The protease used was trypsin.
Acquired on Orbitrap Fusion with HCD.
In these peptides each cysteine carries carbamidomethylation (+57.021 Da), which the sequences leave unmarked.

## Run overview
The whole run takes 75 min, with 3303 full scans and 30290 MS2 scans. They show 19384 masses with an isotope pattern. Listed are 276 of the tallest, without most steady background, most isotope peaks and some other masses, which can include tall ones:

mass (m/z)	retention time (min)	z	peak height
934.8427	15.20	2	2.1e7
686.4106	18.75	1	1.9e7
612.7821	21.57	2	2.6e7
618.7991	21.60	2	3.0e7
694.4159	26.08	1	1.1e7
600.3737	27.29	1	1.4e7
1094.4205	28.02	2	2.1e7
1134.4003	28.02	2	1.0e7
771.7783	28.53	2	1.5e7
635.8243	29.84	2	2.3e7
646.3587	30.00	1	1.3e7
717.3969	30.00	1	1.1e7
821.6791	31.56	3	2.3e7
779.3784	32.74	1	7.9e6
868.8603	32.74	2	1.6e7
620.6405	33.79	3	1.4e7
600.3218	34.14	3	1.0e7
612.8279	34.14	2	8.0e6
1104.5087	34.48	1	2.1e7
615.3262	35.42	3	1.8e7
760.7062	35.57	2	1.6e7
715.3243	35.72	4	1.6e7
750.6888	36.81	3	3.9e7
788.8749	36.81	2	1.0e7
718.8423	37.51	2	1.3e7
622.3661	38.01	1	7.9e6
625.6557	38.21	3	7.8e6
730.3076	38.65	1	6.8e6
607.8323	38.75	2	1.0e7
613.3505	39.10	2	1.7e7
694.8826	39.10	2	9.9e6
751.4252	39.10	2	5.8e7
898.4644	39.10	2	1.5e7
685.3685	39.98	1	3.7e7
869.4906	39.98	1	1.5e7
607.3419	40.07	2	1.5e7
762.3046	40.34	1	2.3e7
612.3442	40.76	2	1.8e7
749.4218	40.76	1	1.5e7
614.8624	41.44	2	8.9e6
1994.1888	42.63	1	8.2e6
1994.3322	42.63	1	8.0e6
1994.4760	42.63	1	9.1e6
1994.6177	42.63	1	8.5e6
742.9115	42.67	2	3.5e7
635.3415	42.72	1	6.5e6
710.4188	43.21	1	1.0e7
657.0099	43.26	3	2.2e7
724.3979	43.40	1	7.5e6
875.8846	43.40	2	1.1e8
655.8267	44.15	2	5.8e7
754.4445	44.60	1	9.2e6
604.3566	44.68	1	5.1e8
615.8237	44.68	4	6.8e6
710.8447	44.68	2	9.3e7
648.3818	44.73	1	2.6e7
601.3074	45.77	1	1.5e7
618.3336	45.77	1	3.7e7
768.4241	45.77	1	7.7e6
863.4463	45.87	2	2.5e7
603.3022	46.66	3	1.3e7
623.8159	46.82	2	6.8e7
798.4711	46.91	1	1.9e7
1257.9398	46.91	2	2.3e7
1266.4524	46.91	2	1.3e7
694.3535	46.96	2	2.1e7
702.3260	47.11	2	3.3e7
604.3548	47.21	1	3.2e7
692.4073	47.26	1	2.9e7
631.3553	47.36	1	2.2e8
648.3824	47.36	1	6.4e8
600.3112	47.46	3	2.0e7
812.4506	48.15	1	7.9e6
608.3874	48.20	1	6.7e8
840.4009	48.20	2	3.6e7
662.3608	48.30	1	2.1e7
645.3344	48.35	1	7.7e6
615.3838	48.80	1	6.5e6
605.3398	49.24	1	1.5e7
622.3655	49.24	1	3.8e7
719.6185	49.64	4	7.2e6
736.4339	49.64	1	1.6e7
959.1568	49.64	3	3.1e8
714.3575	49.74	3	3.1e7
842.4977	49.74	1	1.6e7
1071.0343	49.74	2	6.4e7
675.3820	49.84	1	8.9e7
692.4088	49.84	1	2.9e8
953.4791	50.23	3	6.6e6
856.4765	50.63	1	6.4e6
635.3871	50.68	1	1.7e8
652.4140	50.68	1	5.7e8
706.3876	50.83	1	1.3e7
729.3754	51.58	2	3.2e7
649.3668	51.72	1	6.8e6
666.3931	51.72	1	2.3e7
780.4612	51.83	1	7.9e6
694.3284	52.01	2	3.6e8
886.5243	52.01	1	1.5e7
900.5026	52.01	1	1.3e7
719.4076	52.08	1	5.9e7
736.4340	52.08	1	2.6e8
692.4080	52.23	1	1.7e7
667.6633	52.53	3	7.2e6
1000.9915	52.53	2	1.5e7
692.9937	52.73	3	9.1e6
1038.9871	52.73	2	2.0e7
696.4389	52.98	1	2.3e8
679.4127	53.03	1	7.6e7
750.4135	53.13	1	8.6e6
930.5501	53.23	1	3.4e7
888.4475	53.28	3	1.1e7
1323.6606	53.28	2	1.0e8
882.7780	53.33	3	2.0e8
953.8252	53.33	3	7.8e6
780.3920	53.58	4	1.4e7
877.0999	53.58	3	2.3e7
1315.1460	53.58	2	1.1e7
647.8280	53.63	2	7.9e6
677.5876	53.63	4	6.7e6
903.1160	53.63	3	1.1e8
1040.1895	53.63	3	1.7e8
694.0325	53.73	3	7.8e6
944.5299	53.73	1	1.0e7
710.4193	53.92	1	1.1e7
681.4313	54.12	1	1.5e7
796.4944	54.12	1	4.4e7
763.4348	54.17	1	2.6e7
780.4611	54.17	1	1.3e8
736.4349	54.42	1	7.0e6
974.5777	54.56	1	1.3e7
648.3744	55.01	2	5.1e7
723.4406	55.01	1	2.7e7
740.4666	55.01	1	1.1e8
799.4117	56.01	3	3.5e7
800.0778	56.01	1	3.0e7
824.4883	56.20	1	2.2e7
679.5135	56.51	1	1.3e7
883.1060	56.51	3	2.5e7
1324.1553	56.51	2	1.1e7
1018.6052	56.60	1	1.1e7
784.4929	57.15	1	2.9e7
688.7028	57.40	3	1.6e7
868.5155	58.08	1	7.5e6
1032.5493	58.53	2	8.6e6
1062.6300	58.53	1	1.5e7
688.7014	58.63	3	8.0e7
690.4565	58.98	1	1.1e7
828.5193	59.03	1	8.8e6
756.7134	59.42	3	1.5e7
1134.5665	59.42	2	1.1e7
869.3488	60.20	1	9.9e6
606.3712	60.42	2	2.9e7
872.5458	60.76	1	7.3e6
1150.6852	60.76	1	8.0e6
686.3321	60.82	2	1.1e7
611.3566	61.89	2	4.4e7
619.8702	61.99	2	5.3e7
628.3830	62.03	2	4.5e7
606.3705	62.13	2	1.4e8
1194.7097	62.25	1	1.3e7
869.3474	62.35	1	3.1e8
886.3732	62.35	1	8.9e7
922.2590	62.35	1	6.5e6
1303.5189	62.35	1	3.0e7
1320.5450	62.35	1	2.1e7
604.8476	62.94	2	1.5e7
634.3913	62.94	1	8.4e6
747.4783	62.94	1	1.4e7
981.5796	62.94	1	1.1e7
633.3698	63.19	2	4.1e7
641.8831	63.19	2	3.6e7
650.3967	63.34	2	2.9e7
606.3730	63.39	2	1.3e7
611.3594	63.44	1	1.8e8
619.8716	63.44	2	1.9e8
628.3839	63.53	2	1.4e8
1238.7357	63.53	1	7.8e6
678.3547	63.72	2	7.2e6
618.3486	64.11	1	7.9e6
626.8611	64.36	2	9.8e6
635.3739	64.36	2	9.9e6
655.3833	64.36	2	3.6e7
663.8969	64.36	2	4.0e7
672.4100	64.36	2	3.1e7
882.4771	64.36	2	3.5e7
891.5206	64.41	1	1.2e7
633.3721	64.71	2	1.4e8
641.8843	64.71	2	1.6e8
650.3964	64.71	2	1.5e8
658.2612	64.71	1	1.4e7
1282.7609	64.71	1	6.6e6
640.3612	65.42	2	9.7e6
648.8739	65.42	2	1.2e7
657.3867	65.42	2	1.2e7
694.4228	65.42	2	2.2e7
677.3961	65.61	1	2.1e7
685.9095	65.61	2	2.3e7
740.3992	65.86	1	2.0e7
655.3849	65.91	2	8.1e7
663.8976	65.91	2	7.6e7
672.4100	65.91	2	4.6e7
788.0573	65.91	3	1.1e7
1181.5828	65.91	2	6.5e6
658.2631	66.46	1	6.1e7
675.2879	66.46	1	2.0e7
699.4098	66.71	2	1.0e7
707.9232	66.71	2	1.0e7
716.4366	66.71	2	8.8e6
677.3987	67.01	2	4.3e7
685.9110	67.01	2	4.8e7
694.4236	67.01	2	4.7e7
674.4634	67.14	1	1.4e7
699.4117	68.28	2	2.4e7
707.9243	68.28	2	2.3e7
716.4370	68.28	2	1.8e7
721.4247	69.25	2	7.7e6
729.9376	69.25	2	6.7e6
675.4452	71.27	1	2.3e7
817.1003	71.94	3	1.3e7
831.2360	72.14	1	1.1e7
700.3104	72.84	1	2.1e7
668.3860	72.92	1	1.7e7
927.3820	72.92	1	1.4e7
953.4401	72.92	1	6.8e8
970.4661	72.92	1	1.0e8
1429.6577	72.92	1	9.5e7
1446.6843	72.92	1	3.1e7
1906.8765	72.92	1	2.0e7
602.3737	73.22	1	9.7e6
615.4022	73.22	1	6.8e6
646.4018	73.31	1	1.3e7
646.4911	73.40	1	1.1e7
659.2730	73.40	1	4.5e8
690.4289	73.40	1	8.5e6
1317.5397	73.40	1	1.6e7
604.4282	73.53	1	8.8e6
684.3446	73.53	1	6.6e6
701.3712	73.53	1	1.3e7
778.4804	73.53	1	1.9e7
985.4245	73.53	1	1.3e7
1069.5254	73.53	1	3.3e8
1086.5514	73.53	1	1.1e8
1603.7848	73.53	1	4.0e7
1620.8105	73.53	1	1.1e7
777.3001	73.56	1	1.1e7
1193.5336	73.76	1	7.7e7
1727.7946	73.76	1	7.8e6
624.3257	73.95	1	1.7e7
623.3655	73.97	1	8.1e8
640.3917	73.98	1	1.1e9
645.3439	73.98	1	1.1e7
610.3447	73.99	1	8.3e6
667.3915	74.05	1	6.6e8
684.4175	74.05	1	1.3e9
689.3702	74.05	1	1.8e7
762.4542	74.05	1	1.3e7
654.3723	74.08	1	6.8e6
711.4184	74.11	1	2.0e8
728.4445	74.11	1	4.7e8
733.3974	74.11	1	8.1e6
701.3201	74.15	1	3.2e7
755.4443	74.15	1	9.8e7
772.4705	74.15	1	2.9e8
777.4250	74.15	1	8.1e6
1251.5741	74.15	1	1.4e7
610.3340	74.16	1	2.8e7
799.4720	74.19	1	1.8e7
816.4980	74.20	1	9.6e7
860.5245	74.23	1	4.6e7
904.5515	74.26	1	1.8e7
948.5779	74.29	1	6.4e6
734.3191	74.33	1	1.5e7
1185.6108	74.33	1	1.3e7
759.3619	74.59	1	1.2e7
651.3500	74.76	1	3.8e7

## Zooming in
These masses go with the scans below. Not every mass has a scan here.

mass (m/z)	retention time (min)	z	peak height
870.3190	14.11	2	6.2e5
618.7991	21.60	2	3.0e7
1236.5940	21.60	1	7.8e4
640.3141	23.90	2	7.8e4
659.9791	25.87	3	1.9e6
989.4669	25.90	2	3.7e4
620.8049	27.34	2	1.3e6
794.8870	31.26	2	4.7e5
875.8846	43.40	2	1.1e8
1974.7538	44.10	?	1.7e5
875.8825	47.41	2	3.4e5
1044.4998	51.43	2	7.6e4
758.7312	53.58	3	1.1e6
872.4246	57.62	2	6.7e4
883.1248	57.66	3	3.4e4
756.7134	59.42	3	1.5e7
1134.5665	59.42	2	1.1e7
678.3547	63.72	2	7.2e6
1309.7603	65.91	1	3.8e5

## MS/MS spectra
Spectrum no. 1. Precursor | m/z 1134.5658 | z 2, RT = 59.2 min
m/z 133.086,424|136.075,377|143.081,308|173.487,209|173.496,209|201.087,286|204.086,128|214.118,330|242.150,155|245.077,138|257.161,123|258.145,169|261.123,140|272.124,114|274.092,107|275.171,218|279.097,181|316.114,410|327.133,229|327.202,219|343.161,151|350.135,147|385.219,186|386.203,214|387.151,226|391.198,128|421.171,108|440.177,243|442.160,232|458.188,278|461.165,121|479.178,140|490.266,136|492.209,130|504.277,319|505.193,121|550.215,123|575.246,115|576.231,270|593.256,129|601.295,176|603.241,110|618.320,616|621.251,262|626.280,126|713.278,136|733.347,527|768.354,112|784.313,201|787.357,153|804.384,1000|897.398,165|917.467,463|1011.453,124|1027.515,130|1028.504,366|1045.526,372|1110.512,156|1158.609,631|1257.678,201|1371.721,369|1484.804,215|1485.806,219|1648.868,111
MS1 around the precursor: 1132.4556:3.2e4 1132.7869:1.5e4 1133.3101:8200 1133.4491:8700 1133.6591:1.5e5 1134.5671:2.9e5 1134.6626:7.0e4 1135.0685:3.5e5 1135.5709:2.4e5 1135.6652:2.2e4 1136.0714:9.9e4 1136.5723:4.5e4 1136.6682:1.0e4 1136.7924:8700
Candidates: {"AAAEDYYLNVIQIADNTQQK": "high, 99%"}
Fragment ions: 275.171 [y2] | 504.277 [y4] | 618.320 [y5] | 733.347 [y6] | 804.384 [y7] | 917.467 [y8] | 1045.526 [y9] | 1158.609 [y10] | 1257.678 [y11] | 1371.721 [y12] | 1484.804 [y13] | 143.081 [b2] | 214.118 [b3] | 343.161 [b4] | 458.188 [b5] | 621.251 [b6] | 784.313 [b7] | 897.398 [b8] | 1110.512 [b10] | 257.161 [y2-H2O] | 258.145 [y2-NH3] | 385.219 [y3-H2O] | 386.203 [y3-NH3] | 601.295 [y5-NH3] | 787.357 [y7-NH3] | 1027.515 [y9-H2O] | 1028.504 [y9-NH3] | 440.177 [b5-H2O] | 603.241 [b6-H2O] | 593.256 [a6] | 201.087 [internal AE] | 242.150 [internal IQ] | 245.077 [internal ED] | 272.124 [internal AAE] | 279.097 [internal DY] | 316.114 [internal AED] | 327.133 [internal YY] | 327.202 [internal LNV] | 387.151 [internal AAED] | 391.198 [internal YLN] | 442.160 [internal DYY] | 479.178 [internal AEDY] | 490.266 [internal YLNV] | 136.075 [Imm-Y] | 1485.806 [y13 isotope]

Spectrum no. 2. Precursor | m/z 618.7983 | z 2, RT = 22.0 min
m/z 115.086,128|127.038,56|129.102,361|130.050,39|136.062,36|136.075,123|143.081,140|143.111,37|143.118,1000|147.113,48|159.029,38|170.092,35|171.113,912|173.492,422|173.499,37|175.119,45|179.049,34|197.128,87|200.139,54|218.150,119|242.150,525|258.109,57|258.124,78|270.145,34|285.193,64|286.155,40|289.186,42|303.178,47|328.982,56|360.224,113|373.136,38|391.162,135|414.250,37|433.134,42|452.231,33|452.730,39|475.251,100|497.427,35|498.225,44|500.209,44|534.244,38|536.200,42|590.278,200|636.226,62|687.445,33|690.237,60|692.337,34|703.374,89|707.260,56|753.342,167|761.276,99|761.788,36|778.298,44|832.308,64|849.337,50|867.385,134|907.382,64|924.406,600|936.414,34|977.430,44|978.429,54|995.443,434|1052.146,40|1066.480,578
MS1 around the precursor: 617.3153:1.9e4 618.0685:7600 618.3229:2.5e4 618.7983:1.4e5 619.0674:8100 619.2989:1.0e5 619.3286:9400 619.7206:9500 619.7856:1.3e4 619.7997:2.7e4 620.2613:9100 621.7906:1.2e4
Candidates: {"AVAAGNYDDAAKA": "high, 99%"}
Fragment ions: 218.150 [y2] | 289.186 [y3] | 360.224 [y4] | 475.251 [y5] | 590.278 [y6] | 753.342 [y7] | 867.385 [y8] | 924.406 [y9] | 995.443 [y10] | 498.225 [y10²⁺] | 1066.480 [y11] | 171.113 [b2] | 242.150 [b3] | 200.139 [y2-H2O] | 907.382 [y9-NH3] | 977.430 [y10-H2O] | 143.118 [a2] | 115.086 [internal AA-CO] | 143.081 [internal AA] | 258.109 [internal DAA] | 373.136 [internal DDAA] | 136.075 [Imm-Y] | 978.429 [y10-H2O isotope]

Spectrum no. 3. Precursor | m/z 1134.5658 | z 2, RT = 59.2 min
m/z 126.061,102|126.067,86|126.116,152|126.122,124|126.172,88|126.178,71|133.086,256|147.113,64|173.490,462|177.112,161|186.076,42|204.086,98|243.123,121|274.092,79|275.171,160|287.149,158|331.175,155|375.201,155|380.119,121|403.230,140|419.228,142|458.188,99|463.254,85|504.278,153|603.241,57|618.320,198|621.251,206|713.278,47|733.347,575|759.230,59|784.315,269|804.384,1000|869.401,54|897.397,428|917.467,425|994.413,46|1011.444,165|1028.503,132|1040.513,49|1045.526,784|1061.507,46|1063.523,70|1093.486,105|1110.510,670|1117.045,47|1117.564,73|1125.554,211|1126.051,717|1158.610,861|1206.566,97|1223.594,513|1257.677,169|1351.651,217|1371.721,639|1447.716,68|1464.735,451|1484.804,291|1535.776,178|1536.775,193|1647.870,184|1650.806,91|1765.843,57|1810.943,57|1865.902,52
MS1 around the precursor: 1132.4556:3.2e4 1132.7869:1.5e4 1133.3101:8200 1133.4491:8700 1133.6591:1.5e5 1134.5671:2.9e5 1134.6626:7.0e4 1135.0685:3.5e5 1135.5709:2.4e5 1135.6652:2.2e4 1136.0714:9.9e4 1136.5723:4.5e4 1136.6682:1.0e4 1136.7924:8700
Same precursor as scan 1 and at about the same time. The peaks in common include scan 1's y6, y7, y8, y9, y10, y11, y12 and y13.
Candidates: {"AAAEDYYLNVIQIADNTQQK": "high, 99%"}
Fragment ions: 147.113 [y1] | 275.171 [y2] | 403.230 [y3] | 504.278 [y4] | 618.320 [y5] | 733.347 [y6] | 804.384 [y7] | 917.467 [y8] | 1045.526 [y9] | 1158.610 [y10] | 1257.677 [y11] | 1371.721 [y12] | 1484.804 [y13] | 1647.870 [y14] | 1810.943 [y15] | 1063.523 [y18²⁺] | 458.188 [b5] | 621.251 [b6] | 784.315 [b7] | 897.397 [b8] | 1011.444 [b9] | 1110.510 [b10] | 1223.594 [b11] | 1351.651 [b12] | 1464.735 [b13] | 1535.776 [b14] | 1650.806 [b15] | 1865.902 [b17] | 1028.503 [y9-NH3] | 603.241 [b6-H2O] | 994.413 [b9-NH3] | 1093.486 [b10-NH3] | 1206.566 [b11-NH3] | 1447.716 [b13-NH3] | 869.401 [a8] | 1125.554 [p-H2O²⁺] | 1126.051 [p-NH3²⁺] | 1536.775 [b14 isotope]

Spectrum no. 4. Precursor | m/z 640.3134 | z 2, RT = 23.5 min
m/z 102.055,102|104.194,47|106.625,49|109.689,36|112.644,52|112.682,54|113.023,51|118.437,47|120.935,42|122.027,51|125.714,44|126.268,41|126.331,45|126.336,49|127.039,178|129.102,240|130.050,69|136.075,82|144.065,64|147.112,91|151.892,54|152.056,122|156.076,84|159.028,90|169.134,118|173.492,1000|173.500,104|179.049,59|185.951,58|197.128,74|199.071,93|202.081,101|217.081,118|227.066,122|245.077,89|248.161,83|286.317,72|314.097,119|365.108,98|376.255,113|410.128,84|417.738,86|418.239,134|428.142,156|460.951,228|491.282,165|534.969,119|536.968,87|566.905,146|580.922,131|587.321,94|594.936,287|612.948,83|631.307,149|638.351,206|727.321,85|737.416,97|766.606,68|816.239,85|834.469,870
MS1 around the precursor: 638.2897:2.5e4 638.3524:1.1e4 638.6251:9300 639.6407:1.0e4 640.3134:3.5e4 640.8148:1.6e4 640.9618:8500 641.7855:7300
Candidates: {"EDSNPVFDKTK": "high, 99%"}
Fragment ions: 147.112 [y1] | 248.161 [y2] | 376.255 [y3] | 491.282 [y4] | 638.351 [y5] | 737.416 [y6] | 834.469 [y7] | 417.738 [y7²⁺] | 245.077 [b2] | 129.102 [y1-H2O] | 227.066 [b2-H2O] | 314.097 [b3-H2O] | 428.142 [b4-H2O] | 102.055 [a1] | 217.081 [a2] | 631.307 [p-H2O²⁺] | 587.321 [internal PVFDK]

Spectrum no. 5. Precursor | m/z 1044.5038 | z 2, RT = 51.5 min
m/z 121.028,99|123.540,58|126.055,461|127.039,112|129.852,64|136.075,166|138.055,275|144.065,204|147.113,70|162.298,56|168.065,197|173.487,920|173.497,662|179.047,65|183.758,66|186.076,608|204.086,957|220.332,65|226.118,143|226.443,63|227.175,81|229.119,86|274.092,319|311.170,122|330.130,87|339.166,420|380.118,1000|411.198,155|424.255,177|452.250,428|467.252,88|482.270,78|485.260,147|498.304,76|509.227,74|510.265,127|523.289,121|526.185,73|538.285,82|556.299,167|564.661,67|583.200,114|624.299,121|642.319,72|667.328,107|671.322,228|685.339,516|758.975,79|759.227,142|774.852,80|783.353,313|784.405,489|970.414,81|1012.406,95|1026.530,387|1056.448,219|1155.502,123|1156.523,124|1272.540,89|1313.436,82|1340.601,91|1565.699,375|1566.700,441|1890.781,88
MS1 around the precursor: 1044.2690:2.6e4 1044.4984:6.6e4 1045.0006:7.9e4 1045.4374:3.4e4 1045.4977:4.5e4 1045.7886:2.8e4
Candidates: {"(pyro)-QNLLAPQNAVSSEETNDFK": "fairly high, 90%"}
Fragment ions: 147.113 [y1] | 624.299 [y5] | 1056.448 [y9] | 1155.502 [y10] | 1340.601 [y12] | 1565.699 [y14] | 783.353 [y14²⁺] | 339.166 [b3] | 452.250 [b4] | 523.289 [b5] | 774.852 [y14-NH3²⁺] | 311.170 [a3] | 424.255 [a4] | 1566.700 [y14 isotope]

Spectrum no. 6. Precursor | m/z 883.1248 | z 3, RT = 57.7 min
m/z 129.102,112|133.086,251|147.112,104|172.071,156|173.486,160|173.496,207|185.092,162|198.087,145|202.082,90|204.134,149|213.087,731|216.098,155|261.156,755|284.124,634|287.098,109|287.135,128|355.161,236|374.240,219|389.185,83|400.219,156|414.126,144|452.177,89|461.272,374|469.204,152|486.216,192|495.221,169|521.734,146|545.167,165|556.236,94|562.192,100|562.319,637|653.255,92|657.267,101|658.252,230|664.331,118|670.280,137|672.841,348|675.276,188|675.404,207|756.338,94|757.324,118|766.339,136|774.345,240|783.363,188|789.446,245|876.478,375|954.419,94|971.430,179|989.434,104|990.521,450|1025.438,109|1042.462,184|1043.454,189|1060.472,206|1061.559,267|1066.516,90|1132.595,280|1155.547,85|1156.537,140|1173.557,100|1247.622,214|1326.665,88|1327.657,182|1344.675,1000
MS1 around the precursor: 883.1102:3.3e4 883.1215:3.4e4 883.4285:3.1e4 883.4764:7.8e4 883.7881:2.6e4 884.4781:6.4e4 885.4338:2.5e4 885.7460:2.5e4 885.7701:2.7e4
Candidates: {"LHHTQNVERDPSVLYQYQPHGK with an M+1 precursor": "very low, 35%"}
Fragment ions: 147.112 [y1] | 204.134 [y2] | 1327.657 [b11] | 664.331 [b11²⁺] | 129.102 [y1-H2O]

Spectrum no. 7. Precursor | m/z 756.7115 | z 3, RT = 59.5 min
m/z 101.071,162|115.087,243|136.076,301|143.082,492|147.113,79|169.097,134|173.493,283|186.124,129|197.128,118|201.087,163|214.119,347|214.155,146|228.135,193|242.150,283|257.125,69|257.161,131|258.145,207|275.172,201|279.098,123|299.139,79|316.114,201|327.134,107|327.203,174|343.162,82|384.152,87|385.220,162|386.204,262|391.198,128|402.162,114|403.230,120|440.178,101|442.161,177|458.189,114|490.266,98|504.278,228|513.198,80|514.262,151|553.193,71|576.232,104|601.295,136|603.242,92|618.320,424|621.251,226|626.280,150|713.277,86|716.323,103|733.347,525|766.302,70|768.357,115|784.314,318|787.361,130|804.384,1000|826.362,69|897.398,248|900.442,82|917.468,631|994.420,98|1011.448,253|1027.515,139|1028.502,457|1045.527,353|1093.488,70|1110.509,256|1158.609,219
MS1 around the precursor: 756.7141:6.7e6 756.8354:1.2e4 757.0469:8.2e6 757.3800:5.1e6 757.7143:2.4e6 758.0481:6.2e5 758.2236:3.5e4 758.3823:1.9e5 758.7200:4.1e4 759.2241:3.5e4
The same neutral mass as scan 1, at another charge and at about the same time. Shared peaks include that scan's y2, y4, y5, y6, y7, y8, y9 and y10.
Candidates: {"AAAEDYYLNVIQIADNTQQK": "high, 99%"}
Fragment ions: 147.113 [y1] | 275.172 [y2] | 403.230 [y3] | 504.278 [y4] | 618.320 [y5] | 733.347 [y6] | 804.384 [y7] | 917.468 [y8] | 1045.527 [y9] | 1158.609 [y10] | 143.082 [b2] | 214.119 [b3] | 343.162 [b4] | 458.189 [b5] | 621.251 [b6] | 784.314 [b7] | 897.398 [b8] | 1011.448 [b9] | 1110.509 [b10] | 257.161 [y2-H2O] | 258.145 [y2-NH3] | 385.220 [y3-H2O] | 386.204 [y3-NH3] | 601.295 [y5-NH3] | 716.323 [y6-NH3] | 787.361 [y7-NH3] | 900.442 [y8-NH3] | 1027.515 [y9-H2O] | 1028.502 [y9-NH3] | 514.262 [y9-H2O²⁺] | 440.178 [b5-H2O] | 603.242 [b6-H2O] | 766.302 [b7-H2O] | 994.420 [b9-NH3] | 1093.488 [b10-NH3] | 115.087 [a2] | 186.124 [a3] | 201.087 [internal AE] | 214.155 [internal IQ-CO] | 228.135 [internal LN] | 242.150 [internal IQ] | 257.125 [internal QQ] | 279.098 [internal DY] | 299.139 [internal YY-CO] | 316.114 [internal AED] | 327.134 [internal YY] | 327.203 [internal LNV] | 391.198 [internal YLN] | 402.162 [internal ADNT] | 442.161 [internal DYY] | 490.266 [internal YLNV] | 101.071 [Imm-Q] | 136.076 [Imm-Y]

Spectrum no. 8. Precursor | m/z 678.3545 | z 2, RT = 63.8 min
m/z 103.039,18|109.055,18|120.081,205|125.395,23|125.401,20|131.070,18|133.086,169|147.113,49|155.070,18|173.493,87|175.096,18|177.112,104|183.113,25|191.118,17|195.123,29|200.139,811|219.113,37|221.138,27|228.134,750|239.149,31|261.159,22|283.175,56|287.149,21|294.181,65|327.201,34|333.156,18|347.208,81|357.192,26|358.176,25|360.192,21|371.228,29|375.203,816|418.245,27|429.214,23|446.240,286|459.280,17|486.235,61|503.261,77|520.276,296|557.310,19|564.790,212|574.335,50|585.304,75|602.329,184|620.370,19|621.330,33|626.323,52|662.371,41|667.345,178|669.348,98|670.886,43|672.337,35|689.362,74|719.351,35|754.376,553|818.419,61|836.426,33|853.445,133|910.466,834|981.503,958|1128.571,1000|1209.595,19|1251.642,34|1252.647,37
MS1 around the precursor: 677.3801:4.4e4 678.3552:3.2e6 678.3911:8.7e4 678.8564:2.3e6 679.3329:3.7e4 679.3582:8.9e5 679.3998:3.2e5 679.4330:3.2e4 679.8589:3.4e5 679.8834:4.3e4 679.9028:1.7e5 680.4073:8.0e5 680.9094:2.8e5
Candidates: {"NLFAGVSFPEFK": "high, 99%"}
Fragment ions: 147.113 [y1] | 294.181 [y2] | 520.276 [y4] | 667.345 [y5] | 754.376 [y6] | 853.445 [y7] | 910.466 [y8] | 981.503 [y9] | 1128.571 [y10] | 564.790 [y10²⁺] | 621.330 [y11²⁺] | 228.134 [b2] | 375.203 [b3] | 446.240 [b4] | 503.261 [b5] | 602.329 [b6] | 689.362 [b7] | 836.426 [b8] | 1209.595 [b11] | 357.192 [b3-H2O] | 358.176 [b3-NH3] | 429.214 [b4-NH3] | 486.235 [b5-NH3] | 585.304 [b6-NH3] | 672.337 [b7-NH3] | 818.419 [b8-H2O] | 200.139 [a2] | 347.208 [a3] | 418.245 [a4] | 574.335 [a6] | 669.348 [p-H2O²⁺] | 191.118 [internal FA-CO] | 219.113 [internal FA] | 261.159 [internal LF] | 120.081 [Imm-F]

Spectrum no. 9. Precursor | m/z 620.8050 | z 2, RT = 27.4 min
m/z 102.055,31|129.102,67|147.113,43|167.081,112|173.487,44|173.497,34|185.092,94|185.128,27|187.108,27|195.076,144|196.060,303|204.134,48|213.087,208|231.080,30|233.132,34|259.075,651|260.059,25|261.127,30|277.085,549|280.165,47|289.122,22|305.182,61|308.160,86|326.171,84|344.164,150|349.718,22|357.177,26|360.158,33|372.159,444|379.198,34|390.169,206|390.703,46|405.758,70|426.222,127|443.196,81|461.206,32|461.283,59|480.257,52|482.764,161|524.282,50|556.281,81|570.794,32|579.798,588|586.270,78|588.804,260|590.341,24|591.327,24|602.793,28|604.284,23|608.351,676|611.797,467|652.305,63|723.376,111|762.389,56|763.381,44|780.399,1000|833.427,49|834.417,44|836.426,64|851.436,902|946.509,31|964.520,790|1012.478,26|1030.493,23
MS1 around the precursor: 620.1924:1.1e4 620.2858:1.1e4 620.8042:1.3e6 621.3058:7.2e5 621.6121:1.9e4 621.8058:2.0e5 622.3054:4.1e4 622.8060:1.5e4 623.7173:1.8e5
Candidates: {"EM(ox)LAGDFRTGK": "high, 99%"}
Fragment ions: 147.113 [y1] | 204.134 [y2] | 305.182 [y3] | 461.283 [y4] | 608.351 [y5] | 723.376 [y6] | 780.399 [y7] | 390.703 [y7²⁺] | 851.436 [y8] | 426.222 [y8²⁺] | 964.520 [y9] | 482.764 [y9²⁺] | 556.281 [y10²⁺] | 277.085 [b2] | 390.169 [b3] | 461.206 [b4] | 129.102 [y1-H2O] | 187.108 [y2-NH3] | 590.341 [y5-H2O] | 591.327 [y5-NH3] | 762.389 [y7-H2O] | 833.427 [y8-H2O] | 834.417 [y8-NH3] | 946.509 [y9-H2O] | 524.282 [y10-CH4SO²⁺] | 213.087 [b2-CH4SO] | 259.075 [b2-H2O] | 326.171 [b3-CH4SO] | 372.159 [b3-H2O] | 443.196 [b4-H2O] | 1030.493 [b10-CH4SO] | 102.055 [a1] | 588.804 [p-CH4SO²⁺] | 611.797 [p-H2O²⁺] | 185.128 [internal LA] | 233.132 [internal M(ox)L-CO] | 261.127 [internal M(ox)L] | 357.177 [internal LAGD]

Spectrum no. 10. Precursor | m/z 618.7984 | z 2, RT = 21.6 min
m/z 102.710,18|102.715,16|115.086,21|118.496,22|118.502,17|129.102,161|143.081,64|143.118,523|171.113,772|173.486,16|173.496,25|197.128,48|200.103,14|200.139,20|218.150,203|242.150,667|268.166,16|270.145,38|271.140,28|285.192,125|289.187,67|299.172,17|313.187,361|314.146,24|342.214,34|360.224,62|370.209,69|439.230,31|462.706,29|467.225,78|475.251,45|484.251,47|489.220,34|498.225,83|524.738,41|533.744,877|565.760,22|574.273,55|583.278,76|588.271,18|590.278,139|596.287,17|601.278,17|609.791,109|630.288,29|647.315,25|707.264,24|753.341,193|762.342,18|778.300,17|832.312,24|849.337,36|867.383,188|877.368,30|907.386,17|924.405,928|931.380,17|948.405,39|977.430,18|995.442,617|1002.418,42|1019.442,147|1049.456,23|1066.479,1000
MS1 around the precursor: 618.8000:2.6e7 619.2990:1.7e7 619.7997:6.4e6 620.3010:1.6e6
Same precursor as scan 2 and at about the same time. The peaks in common include that scan's y5, y6, y7, y8, y9, y10, y10²⁺ and y11.
Candidates: {"AVAAGNYDDAAKA": "high, 99%"}
Fragment ions: 218.150 [y2] | 289.187 [y3] | 360.224 [y4] | 475.251 [y5] | 590.278 [y6] | 753.341 [y7] | 867.383 [y8] | 924.405 [y9] | 462.706 [y9²⁺] | 995.442 [y10] | 498.225 [y10²⁺] | 1066.479 [y11] | 533.744 [y11²⁺] | 583.278 [y12²⁺] | 171.113 [b2] | 242.150 [b3] | 313.187 [b4] | 370.209 [b5] | 484.251 [b6] | 647.315 [b7] | 762.342 [b8] | 877.368 [b9] | 948.405 [b10] | 1019.442 [b11] | 574.273 [b12²⁺] | 200.139 [y2-H2O] | 342.214 [y4-H2O] | 907.386 [y9-NH3] | 977.430 [y10-H2O] | 489.220 [y10-H2O²⁺] | 1049.456 [y11-NH3] | 524.738 [y11-H2O²⁺] | 467.225 [b6-NH3] | 630.288 [b7-NH3] | 931.380 [b10-NH3] | 1002.418 [b11-NH3] | 565.760 [b12-NH3²⁺] | 143.118 [a2] | 285.192 [a4] | 609.791 [p-H2O²⁺] | 115.086 [internal AA-CO] | 143.081 [internal AA] | 200.103 [internal AAG] | 299.172 [internal VAAG] | 314.146 [internal AAGN]

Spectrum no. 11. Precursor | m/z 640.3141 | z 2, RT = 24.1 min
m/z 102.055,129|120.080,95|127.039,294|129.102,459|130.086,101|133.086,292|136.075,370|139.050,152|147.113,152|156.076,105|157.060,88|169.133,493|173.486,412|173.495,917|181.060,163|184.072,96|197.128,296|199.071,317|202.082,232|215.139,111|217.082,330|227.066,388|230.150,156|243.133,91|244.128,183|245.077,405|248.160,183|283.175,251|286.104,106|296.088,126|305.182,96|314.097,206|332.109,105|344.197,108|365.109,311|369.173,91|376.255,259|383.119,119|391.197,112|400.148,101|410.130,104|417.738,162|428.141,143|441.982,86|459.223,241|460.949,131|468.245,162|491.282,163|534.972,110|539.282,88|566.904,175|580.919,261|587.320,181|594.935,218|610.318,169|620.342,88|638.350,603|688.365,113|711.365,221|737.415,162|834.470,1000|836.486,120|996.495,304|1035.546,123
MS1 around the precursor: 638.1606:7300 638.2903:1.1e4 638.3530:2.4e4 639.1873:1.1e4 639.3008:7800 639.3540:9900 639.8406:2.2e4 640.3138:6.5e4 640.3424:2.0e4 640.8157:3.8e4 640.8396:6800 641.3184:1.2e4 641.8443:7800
The same precursor as scan 4. Shared peaks include that scan's y1, y2, y3, y4, y5, y6, y7 and y7²⁺.
Candidates: {"EDSNPVFDKTK": "high, 99%"}
Fragment ions: 147.113 [y1] | 248.160 [y2] | 376.255 [y3] | 491.282 [y4] | 638.350 [y5] | 737.415 [y6] | 834.470 [y7] | 417.738 [y7²⁺] | 1035.546 [y9] | 245.077 [b2] | 332.109 [b3] | 129.102 [y1-H2O] | 130.086 [y1-NH3] | 230.150 [y2-H2O] | 620.342 [y5-H2O] | 227.066 [b2-H2O] | 314.097 [b3-H2O] | 428.141 [b4-H2O] | 102.055 [a1] | 217.082 [a2] | 344.197 [internal PVF] | 391.197 [internal FDK] | 459.223 [internal PVFD] | 587.320 [internal PVFDK] | 688.365 [internal PVFDKT] | 120.080 [Imm-F]

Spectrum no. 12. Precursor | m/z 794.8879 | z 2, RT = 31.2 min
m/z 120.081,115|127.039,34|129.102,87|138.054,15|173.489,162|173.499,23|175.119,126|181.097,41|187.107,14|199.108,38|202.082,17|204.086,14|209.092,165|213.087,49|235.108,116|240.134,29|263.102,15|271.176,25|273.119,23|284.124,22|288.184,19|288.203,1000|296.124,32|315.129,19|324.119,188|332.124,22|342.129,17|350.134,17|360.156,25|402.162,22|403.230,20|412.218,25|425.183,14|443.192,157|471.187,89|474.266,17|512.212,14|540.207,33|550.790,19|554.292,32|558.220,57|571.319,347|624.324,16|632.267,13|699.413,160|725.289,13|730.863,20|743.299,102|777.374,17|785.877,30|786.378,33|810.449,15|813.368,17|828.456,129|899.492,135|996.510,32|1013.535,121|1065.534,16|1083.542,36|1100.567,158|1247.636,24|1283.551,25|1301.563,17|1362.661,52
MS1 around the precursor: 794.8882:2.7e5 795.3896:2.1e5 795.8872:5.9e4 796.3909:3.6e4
Candidates: {"EPDFSNAEKPADIR": "high, 99%"}
Fragment ions: 175.119 [y1] | 288.203 [y2] | 403.230 [y3] | 474.266 [y4] | 571.319 [y5] | 699.413 [y6] | 828.456 [y7] | 899.492 [y8] | 1013.535 [y9] | 1100.567 [y10] | 550.790 [y10²⁺] | 1247.636 [y11] | 624.324 [y11²⁺] | 1362.661 [y12] | 342.129 [b3] | 1301.563 [b12] | 271.176 [y2-NH3] | 554.292 [y5-NH3] | 810.449 [y7-H2O] | 996.510 [y9-NH3] | 1083.542 [y10-NH3] | 209.092 [b2-H2O] | 324.119 [b3-H2O] | 471.187 [b4-H2O] | 558.220 [b5-H2O] | 743.299 [b7-H2O] | 1283.551 [b12-H2O] | 199.108 [a2] | 785.877 [p-H2O²⁺] | 202.082 [internal SN] | 213.087 [internal PD] | 235.108 [internal FS] | 263.102 [internal DF] | 273.119 [internal SNA] | 284.124 [internal PAD] | 315.129 [internal NAE] | 332.124 [internal DFS-H2O] | 350.134 [internal DFS] | 360.156 [internal PDF] | 402.162 [internal SNAE] | 412.218 [internal KPAD] | 632.267 [internal PDFSNA] | 120.081 [Imm-F] | 786.378 [p-H2O²⁺ isotope]

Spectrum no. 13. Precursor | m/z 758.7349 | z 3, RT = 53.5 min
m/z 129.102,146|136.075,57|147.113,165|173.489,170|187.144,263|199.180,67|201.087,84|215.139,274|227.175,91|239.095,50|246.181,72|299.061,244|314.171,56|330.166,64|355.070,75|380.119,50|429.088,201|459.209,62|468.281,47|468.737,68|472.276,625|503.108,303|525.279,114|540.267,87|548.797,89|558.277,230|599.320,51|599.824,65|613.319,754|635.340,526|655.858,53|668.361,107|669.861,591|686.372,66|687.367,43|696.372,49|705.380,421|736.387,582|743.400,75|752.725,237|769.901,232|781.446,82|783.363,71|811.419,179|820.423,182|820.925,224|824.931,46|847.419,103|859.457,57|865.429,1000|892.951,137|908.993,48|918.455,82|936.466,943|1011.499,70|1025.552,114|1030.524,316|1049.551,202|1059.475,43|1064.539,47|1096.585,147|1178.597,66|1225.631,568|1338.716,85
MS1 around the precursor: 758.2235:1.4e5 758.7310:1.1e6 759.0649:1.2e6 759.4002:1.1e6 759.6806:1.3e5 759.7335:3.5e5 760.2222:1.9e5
Candidates: {"TLDEVKPEIAELAETYPEVK": "high, 99%"}
Fragment ions: 147.113 [y1] | 246.181 [y2] | 472.276 [y4] | 635.340 [y5] | 736.387 [y6] | 865.429 [y7] | 936.466 [y8] | 468.737 [y8²⁺] | 1049.551 [y9] | 525.279 [y9²⁺] | 1178.597 [y10] | 1030.524 [y18²⁺] | 215.139 [b2] | 330.166 [b3] | 459.209 [b4] | 558.277 [b5] | 686.372 [b6] | 1025.552 [b9] | 1096.585 [b10] | 548.797 [b10²⁺] | 1225.631 [b11] | 613.319 [b11²⁺] | 1338.716 [b12] | 669.861 [b12²⁺] | 705.380 [b13²⁺] | 769.901 [b14²⁺] | 820.423 [b15²⁺] | 1064.539 [b19²⁺] | 129.102 [y1-H2O] | 847.419 [y7-H2O] | 918.455 [y8-H2O] | 540.267 [b5-H2O] | 668.361 [b6-H2O] | 696.372 [b13-H2O²⁺] | 811.419 [b15-H2O²⁺] | 892.951 [b16-H2O²⁺] | 187.144 [a2] | 752.725 [p-H2O³⁺] | 201.087 [internal AE] | 314.171 [internal EIA] | 468.281 [internal KPEI] | 136.075 [Imm-Y] | 820.925 [b15²⁺ isotope]

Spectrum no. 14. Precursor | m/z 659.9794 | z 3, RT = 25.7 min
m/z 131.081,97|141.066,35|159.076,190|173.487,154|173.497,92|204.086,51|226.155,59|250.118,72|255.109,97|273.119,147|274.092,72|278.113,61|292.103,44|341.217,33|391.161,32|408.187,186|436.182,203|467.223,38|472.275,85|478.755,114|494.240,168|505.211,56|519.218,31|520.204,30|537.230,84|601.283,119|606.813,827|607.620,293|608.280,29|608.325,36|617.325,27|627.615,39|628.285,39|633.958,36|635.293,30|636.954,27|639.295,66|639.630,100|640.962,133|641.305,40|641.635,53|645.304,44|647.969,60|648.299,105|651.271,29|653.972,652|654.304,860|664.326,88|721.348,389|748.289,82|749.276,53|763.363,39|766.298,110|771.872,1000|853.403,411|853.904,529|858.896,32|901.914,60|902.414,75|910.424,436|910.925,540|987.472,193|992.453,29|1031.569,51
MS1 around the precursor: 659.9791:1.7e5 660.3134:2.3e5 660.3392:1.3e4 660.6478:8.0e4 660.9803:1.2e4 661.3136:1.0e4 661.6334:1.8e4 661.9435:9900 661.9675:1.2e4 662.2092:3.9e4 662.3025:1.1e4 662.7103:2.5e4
Candidates: {"GTNYTNDPKPGTDEALER": "high, 99%"}
Fragment ions: 617.325 [y5] | 987.472 [y9] | 494.240 [y9²⁺] | 606.813 [y11²⁺] | 664.326 [y12²⁺] | 721.348 [y13²⁺] | 771.872 [y14²⁺] | 853.403 [y15²⁺] | 910.424 [y16²⁺] | 159.076 [b2] | 273.119 [b3] | 436.182 [b4] | 537.230 [b5] | 651.271 [b6] | 766.298 [b7] | 763.363 [y14-NH3²⁺] | 901.914 [y16-NH3²⁺] | 141.066 [b2-H2O] | 255.109 [b3-H2O] | 519.218 [b5-H2O] | 520.204 [b5-NH3] | 748.289 [b7-H2O] | 749.276 [b7-NH3] | 131.081 [a2] | 408.187 [a4] | 653.972 [p-H2O³⁺] | 654.304 [p-NH3³⁺] | 226.155 [internal PK] | 250.118 [internal NY-CO] | 278.113 [internal NY] | 853.904 [y15²⁺ isotope] | 902.414 [y16-NH3²⁺ isotope] | 910.925 [y16²⁺ isotope]

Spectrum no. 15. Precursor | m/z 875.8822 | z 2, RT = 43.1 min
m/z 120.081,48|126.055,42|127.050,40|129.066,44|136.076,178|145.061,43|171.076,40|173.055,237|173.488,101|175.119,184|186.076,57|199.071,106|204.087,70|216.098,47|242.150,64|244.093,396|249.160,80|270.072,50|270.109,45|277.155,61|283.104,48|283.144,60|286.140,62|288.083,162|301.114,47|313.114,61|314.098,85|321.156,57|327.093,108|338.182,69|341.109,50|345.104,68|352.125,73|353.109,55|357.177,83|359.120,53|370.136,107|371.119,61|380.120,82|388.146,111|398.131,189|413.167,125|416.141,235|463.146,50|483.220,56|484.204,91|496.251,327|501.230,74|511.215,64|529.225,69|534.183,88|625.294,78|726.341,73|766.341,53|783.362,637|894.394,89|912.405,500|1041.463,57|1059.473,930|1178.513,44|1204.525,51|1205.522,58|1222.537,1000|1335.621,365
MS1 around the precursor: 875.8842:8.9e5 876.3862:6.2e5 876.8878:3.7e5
Candidates: {"GDDGALYFEGTEGTYR": "high, 99%"}
Fragment ions: 175.119 [y1] | 338.182 [y2] | 496.251 [y4] | 625.294 [y5] | 726.341 [y6] | 783.362 [y7] | 912.405 [y8] | 1059.473 [y9] | 1222.537 [y10] | 1335.621 [y11] | 173.055 [b2] | 288.083 [b3] | 345.104 [b4] | 416.141 [b5] | 529.225 [b6] | 321.156 [y2-NH3] | 766.341 [y7-NH3] | 894.394 [y8-H2O] | 1041.463 [y9-H2O] | 1204.525 [y10-H2O] | 270.072 [b3-H2O] | 327.093 [b4-H2O] | 398.131 [b5-H2O] | 511.215 [b6-H2O] | 145.061 [a2] | 388.146 [a5] | 501.230 [a6] | 129.066 [internal GA] | 242.150 [internal GAL] | 244.093 [internal DGA] | 249.160 [internal LY-CO] | 277.155 [internal LY] | 357.177 [internal DGAL] | 359.120 [internal DDGA] | 120.081 [Imm-F] | 136.076 [Imm-Y] | 1205.522 [y10-H2O isotope]

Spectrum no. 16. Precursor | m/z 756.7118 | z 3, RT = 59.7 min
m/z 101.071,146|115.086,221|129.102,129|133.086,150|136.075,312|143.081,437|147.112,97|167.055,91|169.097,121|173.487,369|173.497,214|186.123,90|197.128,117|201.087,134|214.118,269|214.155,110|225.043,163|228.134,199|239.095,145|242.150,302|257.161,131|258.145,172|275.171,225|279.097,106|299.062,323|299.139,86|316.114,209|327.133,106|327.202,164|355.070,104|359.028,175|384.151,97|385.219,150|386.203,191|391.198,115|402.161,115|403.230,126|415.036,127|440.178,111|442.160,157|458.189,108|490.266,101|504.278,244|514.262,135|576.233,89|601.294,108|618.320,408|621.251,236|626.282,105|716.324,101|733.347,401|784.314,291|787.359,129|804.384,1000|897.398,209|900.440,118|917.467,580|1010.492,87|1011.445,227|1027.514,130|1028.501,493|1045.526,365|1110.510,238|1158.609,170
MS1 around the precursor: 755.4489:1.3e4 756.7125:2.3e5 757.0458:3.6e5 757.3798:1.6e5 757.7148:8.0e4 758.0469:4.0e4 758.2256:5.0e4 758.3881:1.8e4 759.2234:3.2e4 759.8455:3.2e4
Same precursor as scan 7 and at about the same time. Shared peaks include that scan's y3, y4, y5, y6, y7, y8, y9 and y10.
Candidates: {"AAAEDYYLNVIQIADNTQQK": "high, 99%"}
Fragment ions: 147.112 [y1] | 275.171 [y2] | 403.230 [y3] | 504.278 [y4] | 618.320 [y5] | 733.347 [y6] | 804.384 [y7] | 917.467 [y8] | 1045.526 [y9] | 1158.609 [y10] | 143.081 [b2] | 214.118 [b3] | 458.189 [b5] | 621.251 [b6] | 784.314 [b7] | 897.398 [b8] | 1011.445 [b9] | 1110.510 [b10] | 129.102 [y1-H2O] | 257.161 [y2-H2O] | 258.145 [y2-NH3] | 385.219 [y3-H2O] | 386.203 [y3-NH3] | 601.294 [y5-NH3] | 716.324 [y6-NH3] | 787.359 [y7-NH3] | 900.440 [y8-NH3] | 1027.514 [y9-H2O] | 1028.501 [y9-NH3] | 514.262 [y9-H2O²⁺] | 440.178 [b5-H2O] | 115.086 [a2] | 186.123 [a3] | 201.087 [internal AE] | 214.155 [internal IQ-CO] | 228.134 [internal LN] | 242.150 [internal IQ] | 279.097 [internal DY] | 299.139 [internal YY-CO] | 316.114 [internal AED] | 327.133 [internal YY] | 327.202 [internal LNV] | 391.198 [internal YLN] | 402.161 [internal ADNT] | 442.160 [internal DYY] | 490.266 [internal YLNV] | 101.071 [Imm-Q] | 136.075 [Imm-Y]

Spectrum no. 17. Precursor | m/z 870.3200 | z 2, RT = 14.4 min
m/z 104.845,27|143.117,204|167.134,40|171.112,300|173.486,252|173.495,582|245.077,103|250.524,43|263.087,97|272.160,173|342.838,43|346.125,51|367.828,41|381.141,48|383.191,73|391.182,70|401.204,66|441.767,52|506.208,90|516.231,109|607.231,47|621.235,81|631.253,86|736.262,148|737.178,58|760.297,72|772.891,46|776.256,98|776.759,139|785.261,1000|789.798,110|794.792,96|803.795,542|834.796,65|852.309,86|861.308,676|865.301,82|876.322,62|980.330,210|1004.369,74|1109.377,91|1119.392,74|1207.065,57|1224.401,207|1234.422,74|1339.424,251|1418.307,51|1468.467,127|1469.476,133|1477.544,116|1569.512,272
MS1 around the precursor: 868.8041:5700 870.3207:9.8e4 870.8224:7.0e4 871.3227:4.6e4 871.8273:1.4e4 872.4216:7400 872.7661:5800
Candidates: {"AVTEDDEDEDDDKED": "high, 99%"}
Fragment ions: 263.087 [y2] | 391.182 [y3] | 506.208 [y4] | 621.235 [y5] | 736.262 [y6] | 865.301 [y7] | 980.330 [y8] | 1109.377 [y9] | 1224.401 [y10] | 1339.424 [y11] | 1468.467 [y12] | 1569.512 [y13] | 785.261 [y13²⁺] | 834.796 [y14²⁺] | 171.112 [b2] | 272.160 [b3] | 401.204 [b4] | 516.231 [b5] | 631.253 [b6] | 760.297 [b7] | 1004.369 [b9] | 1119.392 [b10] | 1234.422 [b11] | 1477.544 [b13] | 803.795 [b14²⁺] | 245.077 [y2-H2O] | 776.256 [y13-H2O²⁺] | 383.191 [b4-H2O] | 794.792 [b14-H2O²⁺] | 143.117 [a2] | 861.308 [p-H2O²⁺] | 346.125 [internal TED] | 776.759 [y13-H2O²⁺ isotope] | 1469.476 [y12 isotope]

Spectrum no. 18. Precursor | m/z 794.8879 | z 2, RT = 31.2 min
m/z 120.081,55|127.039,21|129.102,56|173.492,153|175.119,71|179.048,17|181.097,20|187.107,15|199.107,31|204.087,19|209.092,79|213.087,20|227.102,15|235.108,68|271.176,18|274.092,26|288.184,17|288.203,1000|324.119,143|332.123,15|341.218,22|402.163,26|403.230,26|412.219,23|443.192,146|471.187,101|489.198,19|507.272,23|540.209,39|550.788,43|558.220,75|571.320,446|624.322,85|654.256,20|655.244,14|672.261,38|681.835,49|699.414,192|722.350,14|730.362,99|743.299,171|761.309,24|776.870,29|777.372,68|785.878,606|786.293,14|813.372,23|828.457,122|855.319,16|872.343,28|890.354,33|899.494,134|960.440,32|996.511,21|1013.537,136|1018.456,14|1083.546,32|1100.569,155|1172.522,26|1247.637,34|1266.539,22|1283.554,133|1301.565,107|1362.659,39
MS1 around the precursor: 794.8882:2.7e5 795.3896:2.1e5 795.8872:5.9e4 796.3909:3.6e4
The same precursor as scan 12 and at about the same time. Recurring here: that scan's y7, y8, y9, y10, y10²⁺, y11, y11²⁺ and y12.
Candidates: {"EPDFSNAEKPADIR": "high, 99%"}
Fragment ions: 175.119 [y1] | 288.203 [y2] | 403.230 [y3] | 571.320 [y5] | 699.414 [y6] | 828.457 [y7] | 899.494 [y8] | 1013.537 [y9] | 507.272 [y9²⁺] | 1100.569 [y10] | 550.788 [y10²⁺] | 1247.637 [y11] | 624.322 [y11²⁺] | 1362.659 [y12] | 681.835 [y12²⁺] | 730.362 [y13²⁺] | 227.102 [b2] | 489.198 [b4] | 761.309 [b7] | 890.354 [b8] | 1018.456 [b9] | 1301.565 [b12] | 271.176 [y2-NH3] | 996.511 [y9-NH3] | 1083.546 [y10-NH3] | 209.092 [b2-H2O] | 324.119 [b3-H2O] | 471.187 [b4-H2O] | 558.220 [b5-H2O] | 672.261 [b6-H2O] | 743.299 [b7-H2O] | 872.343 [b8-H2O] | 1283.554 [b12-H2O] | 199.107 [a2] | 785.878 [p-H2O²⁺] | 213.087 [internal PD] | 235.108 [internal FS] | 402.163 [internal SNAE] | 412.219 [internal KPAD] | 120.081 [Imm-F]

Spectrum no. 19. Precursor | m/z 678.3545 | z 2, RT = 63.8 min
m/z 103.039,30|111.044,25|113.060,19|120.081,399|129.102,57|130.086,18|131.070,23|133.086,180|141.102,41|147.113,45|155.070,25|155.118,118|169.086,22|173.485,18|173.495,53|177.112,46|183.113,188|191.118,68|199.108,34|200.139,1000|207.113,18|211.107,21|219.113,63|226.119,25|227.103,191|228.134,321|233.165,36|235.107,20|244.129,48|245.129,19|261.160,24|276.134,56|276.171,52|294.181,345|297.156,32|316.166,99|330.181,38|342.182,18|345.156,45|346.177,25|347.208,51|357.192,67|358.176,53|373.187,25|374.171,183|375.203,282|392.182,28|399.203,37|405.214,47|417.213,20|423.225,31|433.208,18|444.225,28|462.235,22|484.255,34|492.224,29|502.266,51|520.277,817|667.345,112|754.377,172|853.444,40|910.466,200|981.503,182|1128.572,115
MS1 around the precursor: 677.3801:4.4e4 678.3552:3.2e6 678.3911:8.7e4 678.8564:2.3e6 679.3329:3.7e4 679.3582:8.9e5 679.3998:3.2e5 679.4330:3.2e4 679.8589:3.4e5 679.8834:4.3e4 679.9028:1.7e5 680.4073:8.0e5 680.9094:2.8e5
The same precursor as scan 8 and at about the same time. Recurring here: scan 8's y2, y4, y5, y6, y7, y8, y9 and y10.
Candidates: {"NLFAGVSFPEFK": "high, 99%"}
Fragment ions: 147.113 [y1] | 294.181 [y2] | 423.225 [y3] | 520.277 [y4] | 667.345 [y5] | 754.377 [y6] | 853.444 [y7] | 910.466 [y8] | 981.503 [y9] | 1128.572 [y10] | 228.134 [b2] | 375.203 [b3] | 129.102 [y1-H2O] | 130.086 [y1-NH3] | 276.171 [y2-H2O] | 405.214 [y3-H2O] | 502.266 [y4-H2O] | 211.107 [b2-NH3] | 357.192 [b3-H2O] | 358.176 [b3-NH3] | 200.139 [a2] | 347.208 [a3] | 191.118 [internal FA-CO] | 199.108 [internal PE-CO] | 207.113 [internal SF-CO] | 219.113 [internal FA] | 226.119 [internal GVS-H2O] | 227.103 [internal PE] | 233.165 [internal LF-CO] | 235.107 [internal SF] | 244.129 [internal GVS] | 245.129 [internal FP] | 261.160 [internal LF] | 276.134 [internal FAG] | 374.171 [internal FPE] | 120.081 [Imm-F]

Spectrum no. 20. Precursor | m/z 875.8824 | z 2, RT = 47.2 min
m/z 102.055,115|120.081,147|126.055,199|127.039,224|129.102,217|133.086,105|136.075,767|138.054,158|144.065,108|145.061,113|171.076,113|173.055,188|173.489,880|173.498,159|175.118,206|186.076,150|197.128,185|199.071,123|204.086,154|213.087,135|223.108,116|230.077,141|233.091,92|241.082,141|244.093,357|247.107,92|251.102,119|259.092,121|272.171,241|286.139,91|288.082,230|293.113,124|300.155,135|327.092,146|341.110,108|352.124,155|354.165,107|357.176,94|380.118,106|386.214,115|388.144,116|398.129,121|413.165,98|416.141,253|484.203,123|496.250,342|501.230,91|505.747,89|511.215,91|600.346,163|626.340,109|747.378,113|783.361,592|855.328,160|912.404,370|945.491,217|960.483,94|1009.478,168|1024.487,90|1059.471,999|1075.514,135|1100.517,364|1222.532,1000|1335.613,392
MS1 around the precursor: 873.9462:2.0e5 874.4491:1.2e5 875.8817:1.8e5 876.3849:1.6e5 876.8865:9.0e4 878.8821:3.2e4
Same precursor as scan 15, but 4 min later. The peaks in common include scan 15's b5, y1, y4, y7, y8, y9, y10 and y11.
Candidates: {"GDDGALYFEGTEGTYR": "high, 99%"}
Fragment ions: 175.118 [y1] | 496.250 [y4] | 783.361 [y7] | 912.404 [y8] | 1059.471 [y9] | 1222.532 [y10] | 1335.613 [y11] | 173.055 [b2] | 288.082 [b3] | 416.141 [b5] | 327.092 [b4-H2O] | 398.129 [b5-H2O] | 511.215 [b6-H2O] | 145.061 [a2] | 388.144 [a5] | 244.093 [internal DGA] | 357.176 [internal DGAL] | 102.055 [Imm-E] | 120.081 [Imm-F] | 136.075 [Imm-Y]

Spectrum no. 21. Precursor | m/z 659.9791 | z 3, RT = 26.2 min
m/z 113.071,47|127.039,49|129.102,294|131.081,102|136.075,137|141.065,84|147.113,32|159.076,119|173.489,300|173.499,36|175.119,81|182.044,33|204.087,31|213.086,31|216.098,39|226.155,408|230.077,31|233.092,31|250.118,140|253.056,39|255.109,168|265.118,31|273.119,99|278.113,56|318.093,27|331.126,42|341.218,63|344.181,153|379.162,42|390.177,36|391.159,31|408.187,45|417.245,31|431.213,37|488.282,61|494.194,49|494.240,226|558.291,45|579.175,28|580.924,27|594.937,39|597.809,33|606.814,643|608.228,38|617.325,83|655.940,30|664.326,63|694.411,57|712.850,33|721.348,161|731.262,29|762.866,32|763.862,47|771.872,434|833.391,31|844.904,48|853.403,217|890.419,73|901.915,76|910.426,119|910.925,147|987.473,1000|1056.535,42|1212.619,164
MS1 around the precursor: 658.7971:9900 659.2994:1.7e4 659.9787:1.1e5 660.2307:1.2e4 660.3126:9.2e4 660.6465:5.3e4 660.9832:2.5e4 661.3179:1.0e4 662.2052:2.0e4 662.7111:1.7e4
The same precursor as scan 14 and at about the same time. The peaks in common include scan 14's y9, y9²⁺, y11²⁺, y12²⁺, y13²⁺, y14²⁺, y15²⁺ and y16²⁺.
Candidates: {"GTNYTNDPKPGTDEALER": "high, 99%"}
Fragment ions: 175.119 [y1] | 417.245 [y3] | 488.282 [y4] | 617.325 [y5] | 833.391 [y7] | 890.419 [y8] | 987.473 [y9] | 494.240 [y9²⁺] | 558.291 [y10²⁺] | 1212.619 [y11] | 606.814 [y11²⁺] | 664.326 [y12²⁺] | 721.348 [y13²⁺] | 771.872 [y14²⁺] | 853.403 [y15²⁺] | 910.426 [y16²⁺] | 159.076 [b2] | 273.119 [b3] | 597.809 [y11-H2O²⁺] | 762.866 [y14-H2O²⁺] | 901.915 [y16-NH3²⁺] | 141.065 [b2-H2O] | 255.109 [b3-H2O] | 131.081 [a2] | 213.086 [internal DP] | 216.098 [internal TN] | 226.155 [internal PK] | 230.077 [internal ND] | 250.118 [internal NY-CO] | 265.118 [internal YT] | 278.113 [internal NY] | 331.126 [internal TND] | 379.162 [internal TNY] | 136.075 [Imm-Y] | 910.925 [y16²⁺ isotope]

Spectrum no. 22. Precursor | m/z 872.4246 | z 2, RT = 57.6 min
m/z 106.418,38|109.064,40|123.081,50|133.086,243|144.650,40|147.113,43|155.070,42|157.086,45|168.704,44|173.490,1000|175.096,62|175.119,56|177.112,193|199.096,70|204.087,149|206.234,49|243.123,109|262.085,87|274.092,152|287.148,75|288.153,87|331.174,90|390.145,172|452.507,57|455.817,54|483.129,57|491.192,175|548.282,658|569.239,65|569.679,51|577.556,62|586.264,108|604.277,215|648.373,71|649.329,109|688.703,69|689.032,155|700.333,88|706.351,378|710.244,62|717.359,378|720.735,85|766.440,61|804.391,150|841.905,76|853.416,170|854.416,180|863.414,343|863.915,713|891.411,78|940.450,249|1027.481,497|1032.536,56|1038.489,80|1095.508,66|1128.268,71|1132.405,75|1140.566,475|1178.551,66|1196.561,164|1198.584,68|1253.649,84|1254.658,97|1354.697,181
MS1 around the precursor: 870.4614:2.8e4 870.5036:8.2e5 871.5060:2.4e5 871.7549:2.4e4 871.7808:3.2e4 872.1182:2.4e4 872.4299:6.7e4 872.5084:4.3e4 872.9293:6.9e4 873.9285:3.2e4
Candidates: {"M(ox)NQTLLSSFGTPFER": "high, 99%"}
Fragment ions: 175.119 [y1] | 548.282 [y4] | 649.329 [y5] | 706.351 [y6] | 853.416 [y7] | 940.450 [y8] | 1027.481 [y9] | 1140.566 [y10] | 1253.649 [y11] | 1354.697 [y12] | 262.085 [b2] | 390.145 [b3] | 491.192 [b4] | 604.277 [b5] | 717.359 [b6] | 804.391 [b7] | 1038.489 [b9] | 1095.508 [b10] | 1196.561 [b11] | 586.264 [b5-H2O] | 700.333 [b6-NH3] | 1178.551 [b11-H2O] | 863.414 [p-H2O²⁺] | 863.915 [p-NH3²⁺] | 288.153 [internal LSS] | 854.416 [y7 isotope] | 1254.658 [y11 isotope]

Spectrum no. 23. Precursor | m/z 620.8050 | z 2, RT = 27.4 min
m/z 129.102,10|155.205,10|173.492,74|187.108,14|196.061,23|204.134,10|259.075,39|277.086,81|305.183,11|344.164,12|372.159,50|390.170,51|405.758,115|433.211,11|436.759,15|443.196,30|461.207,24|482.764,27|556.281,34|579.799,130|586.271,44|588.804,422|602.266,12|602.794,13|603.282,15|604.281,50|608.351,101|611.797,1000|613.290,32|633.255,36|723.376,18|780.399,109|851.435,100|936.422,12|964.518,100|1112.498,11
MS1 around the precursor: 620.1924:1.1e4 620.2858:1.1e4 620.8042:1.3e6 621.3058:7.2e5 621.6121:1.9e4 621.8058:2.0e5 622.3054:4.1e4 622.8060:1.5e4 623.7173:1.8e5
The same precursor as scan 9 and at about the same time. The peaks in common include that scan's y3, y5, y6, y7, y8, y9, y9²⁺ and y10²⁺.
Candidates: {"EM(ox)LAGDFRTGK": "high, 99%"}
Fragment ions: 204.134 [y2] | 305.183 [y3] | 608.351 [y5] | 723.376 [y6] | 780.399 [y7] | 851.435 [y8] | 964.518 [y9] | 482.764 [y9²⁺] | 556.281 [y10²⁺] | 277.086 [b2] | 390.170 [b3] | 461.207 [b4] | 633.255 [b6] | 936.422 [b8] | 129.102 [y1-H2O] | 187.108 [y2-NH3] | 259.075 [b2-H2O] | 372.159 [b3-H2O] | 443.196 [b4-H2O] | 433.211 [a4] | 588.804 [p-CH4SO²⁺] | 611.797 [p-H2O²⁺]

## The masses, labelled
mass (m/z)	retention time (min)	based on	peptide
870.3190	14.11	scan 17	AVTEDDEDEDDDKED
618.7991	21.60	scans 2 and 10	AVAAGNYDDAAKA
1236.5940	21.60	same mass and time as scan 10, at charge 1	AVAAGNYDDAAKA
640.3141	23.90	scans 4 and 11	EDSNPVFDKTK
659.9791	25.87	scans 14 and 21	GTNYTNDPKPGTDEALER
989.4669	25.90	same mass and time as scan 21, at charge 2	GTNYTNDPKPGTDEALER
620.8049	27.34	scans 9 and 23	EM(ox)LAGDFRTGK
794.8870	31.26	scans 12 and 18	EPDFSNAEKPADIR
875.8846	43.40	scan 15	GDDGALYFEGTEGTYR
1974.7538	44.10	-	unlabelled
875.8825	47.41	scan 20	GDDGALYFEGTEGTYR
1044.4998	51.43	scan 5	(pyro)-QNLLAPQNAVSSEETNDFK
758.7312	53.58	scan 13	TLDEVKPEIAELAETYPEVK
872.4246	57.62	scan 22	M(ox)NQTLLSSFGTPFER
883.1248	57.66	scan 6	LHHTQNVERDPSVLYQYQPHGK with an M+1 precursor (only a guess)
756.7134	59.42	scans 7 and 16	AAAEDYYLNVIQIADNTQQK
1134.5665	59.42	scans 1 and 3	AAAEDYYLNVIQIADNTQQK
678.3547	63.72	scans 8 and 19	NLFAGVSFPEFK
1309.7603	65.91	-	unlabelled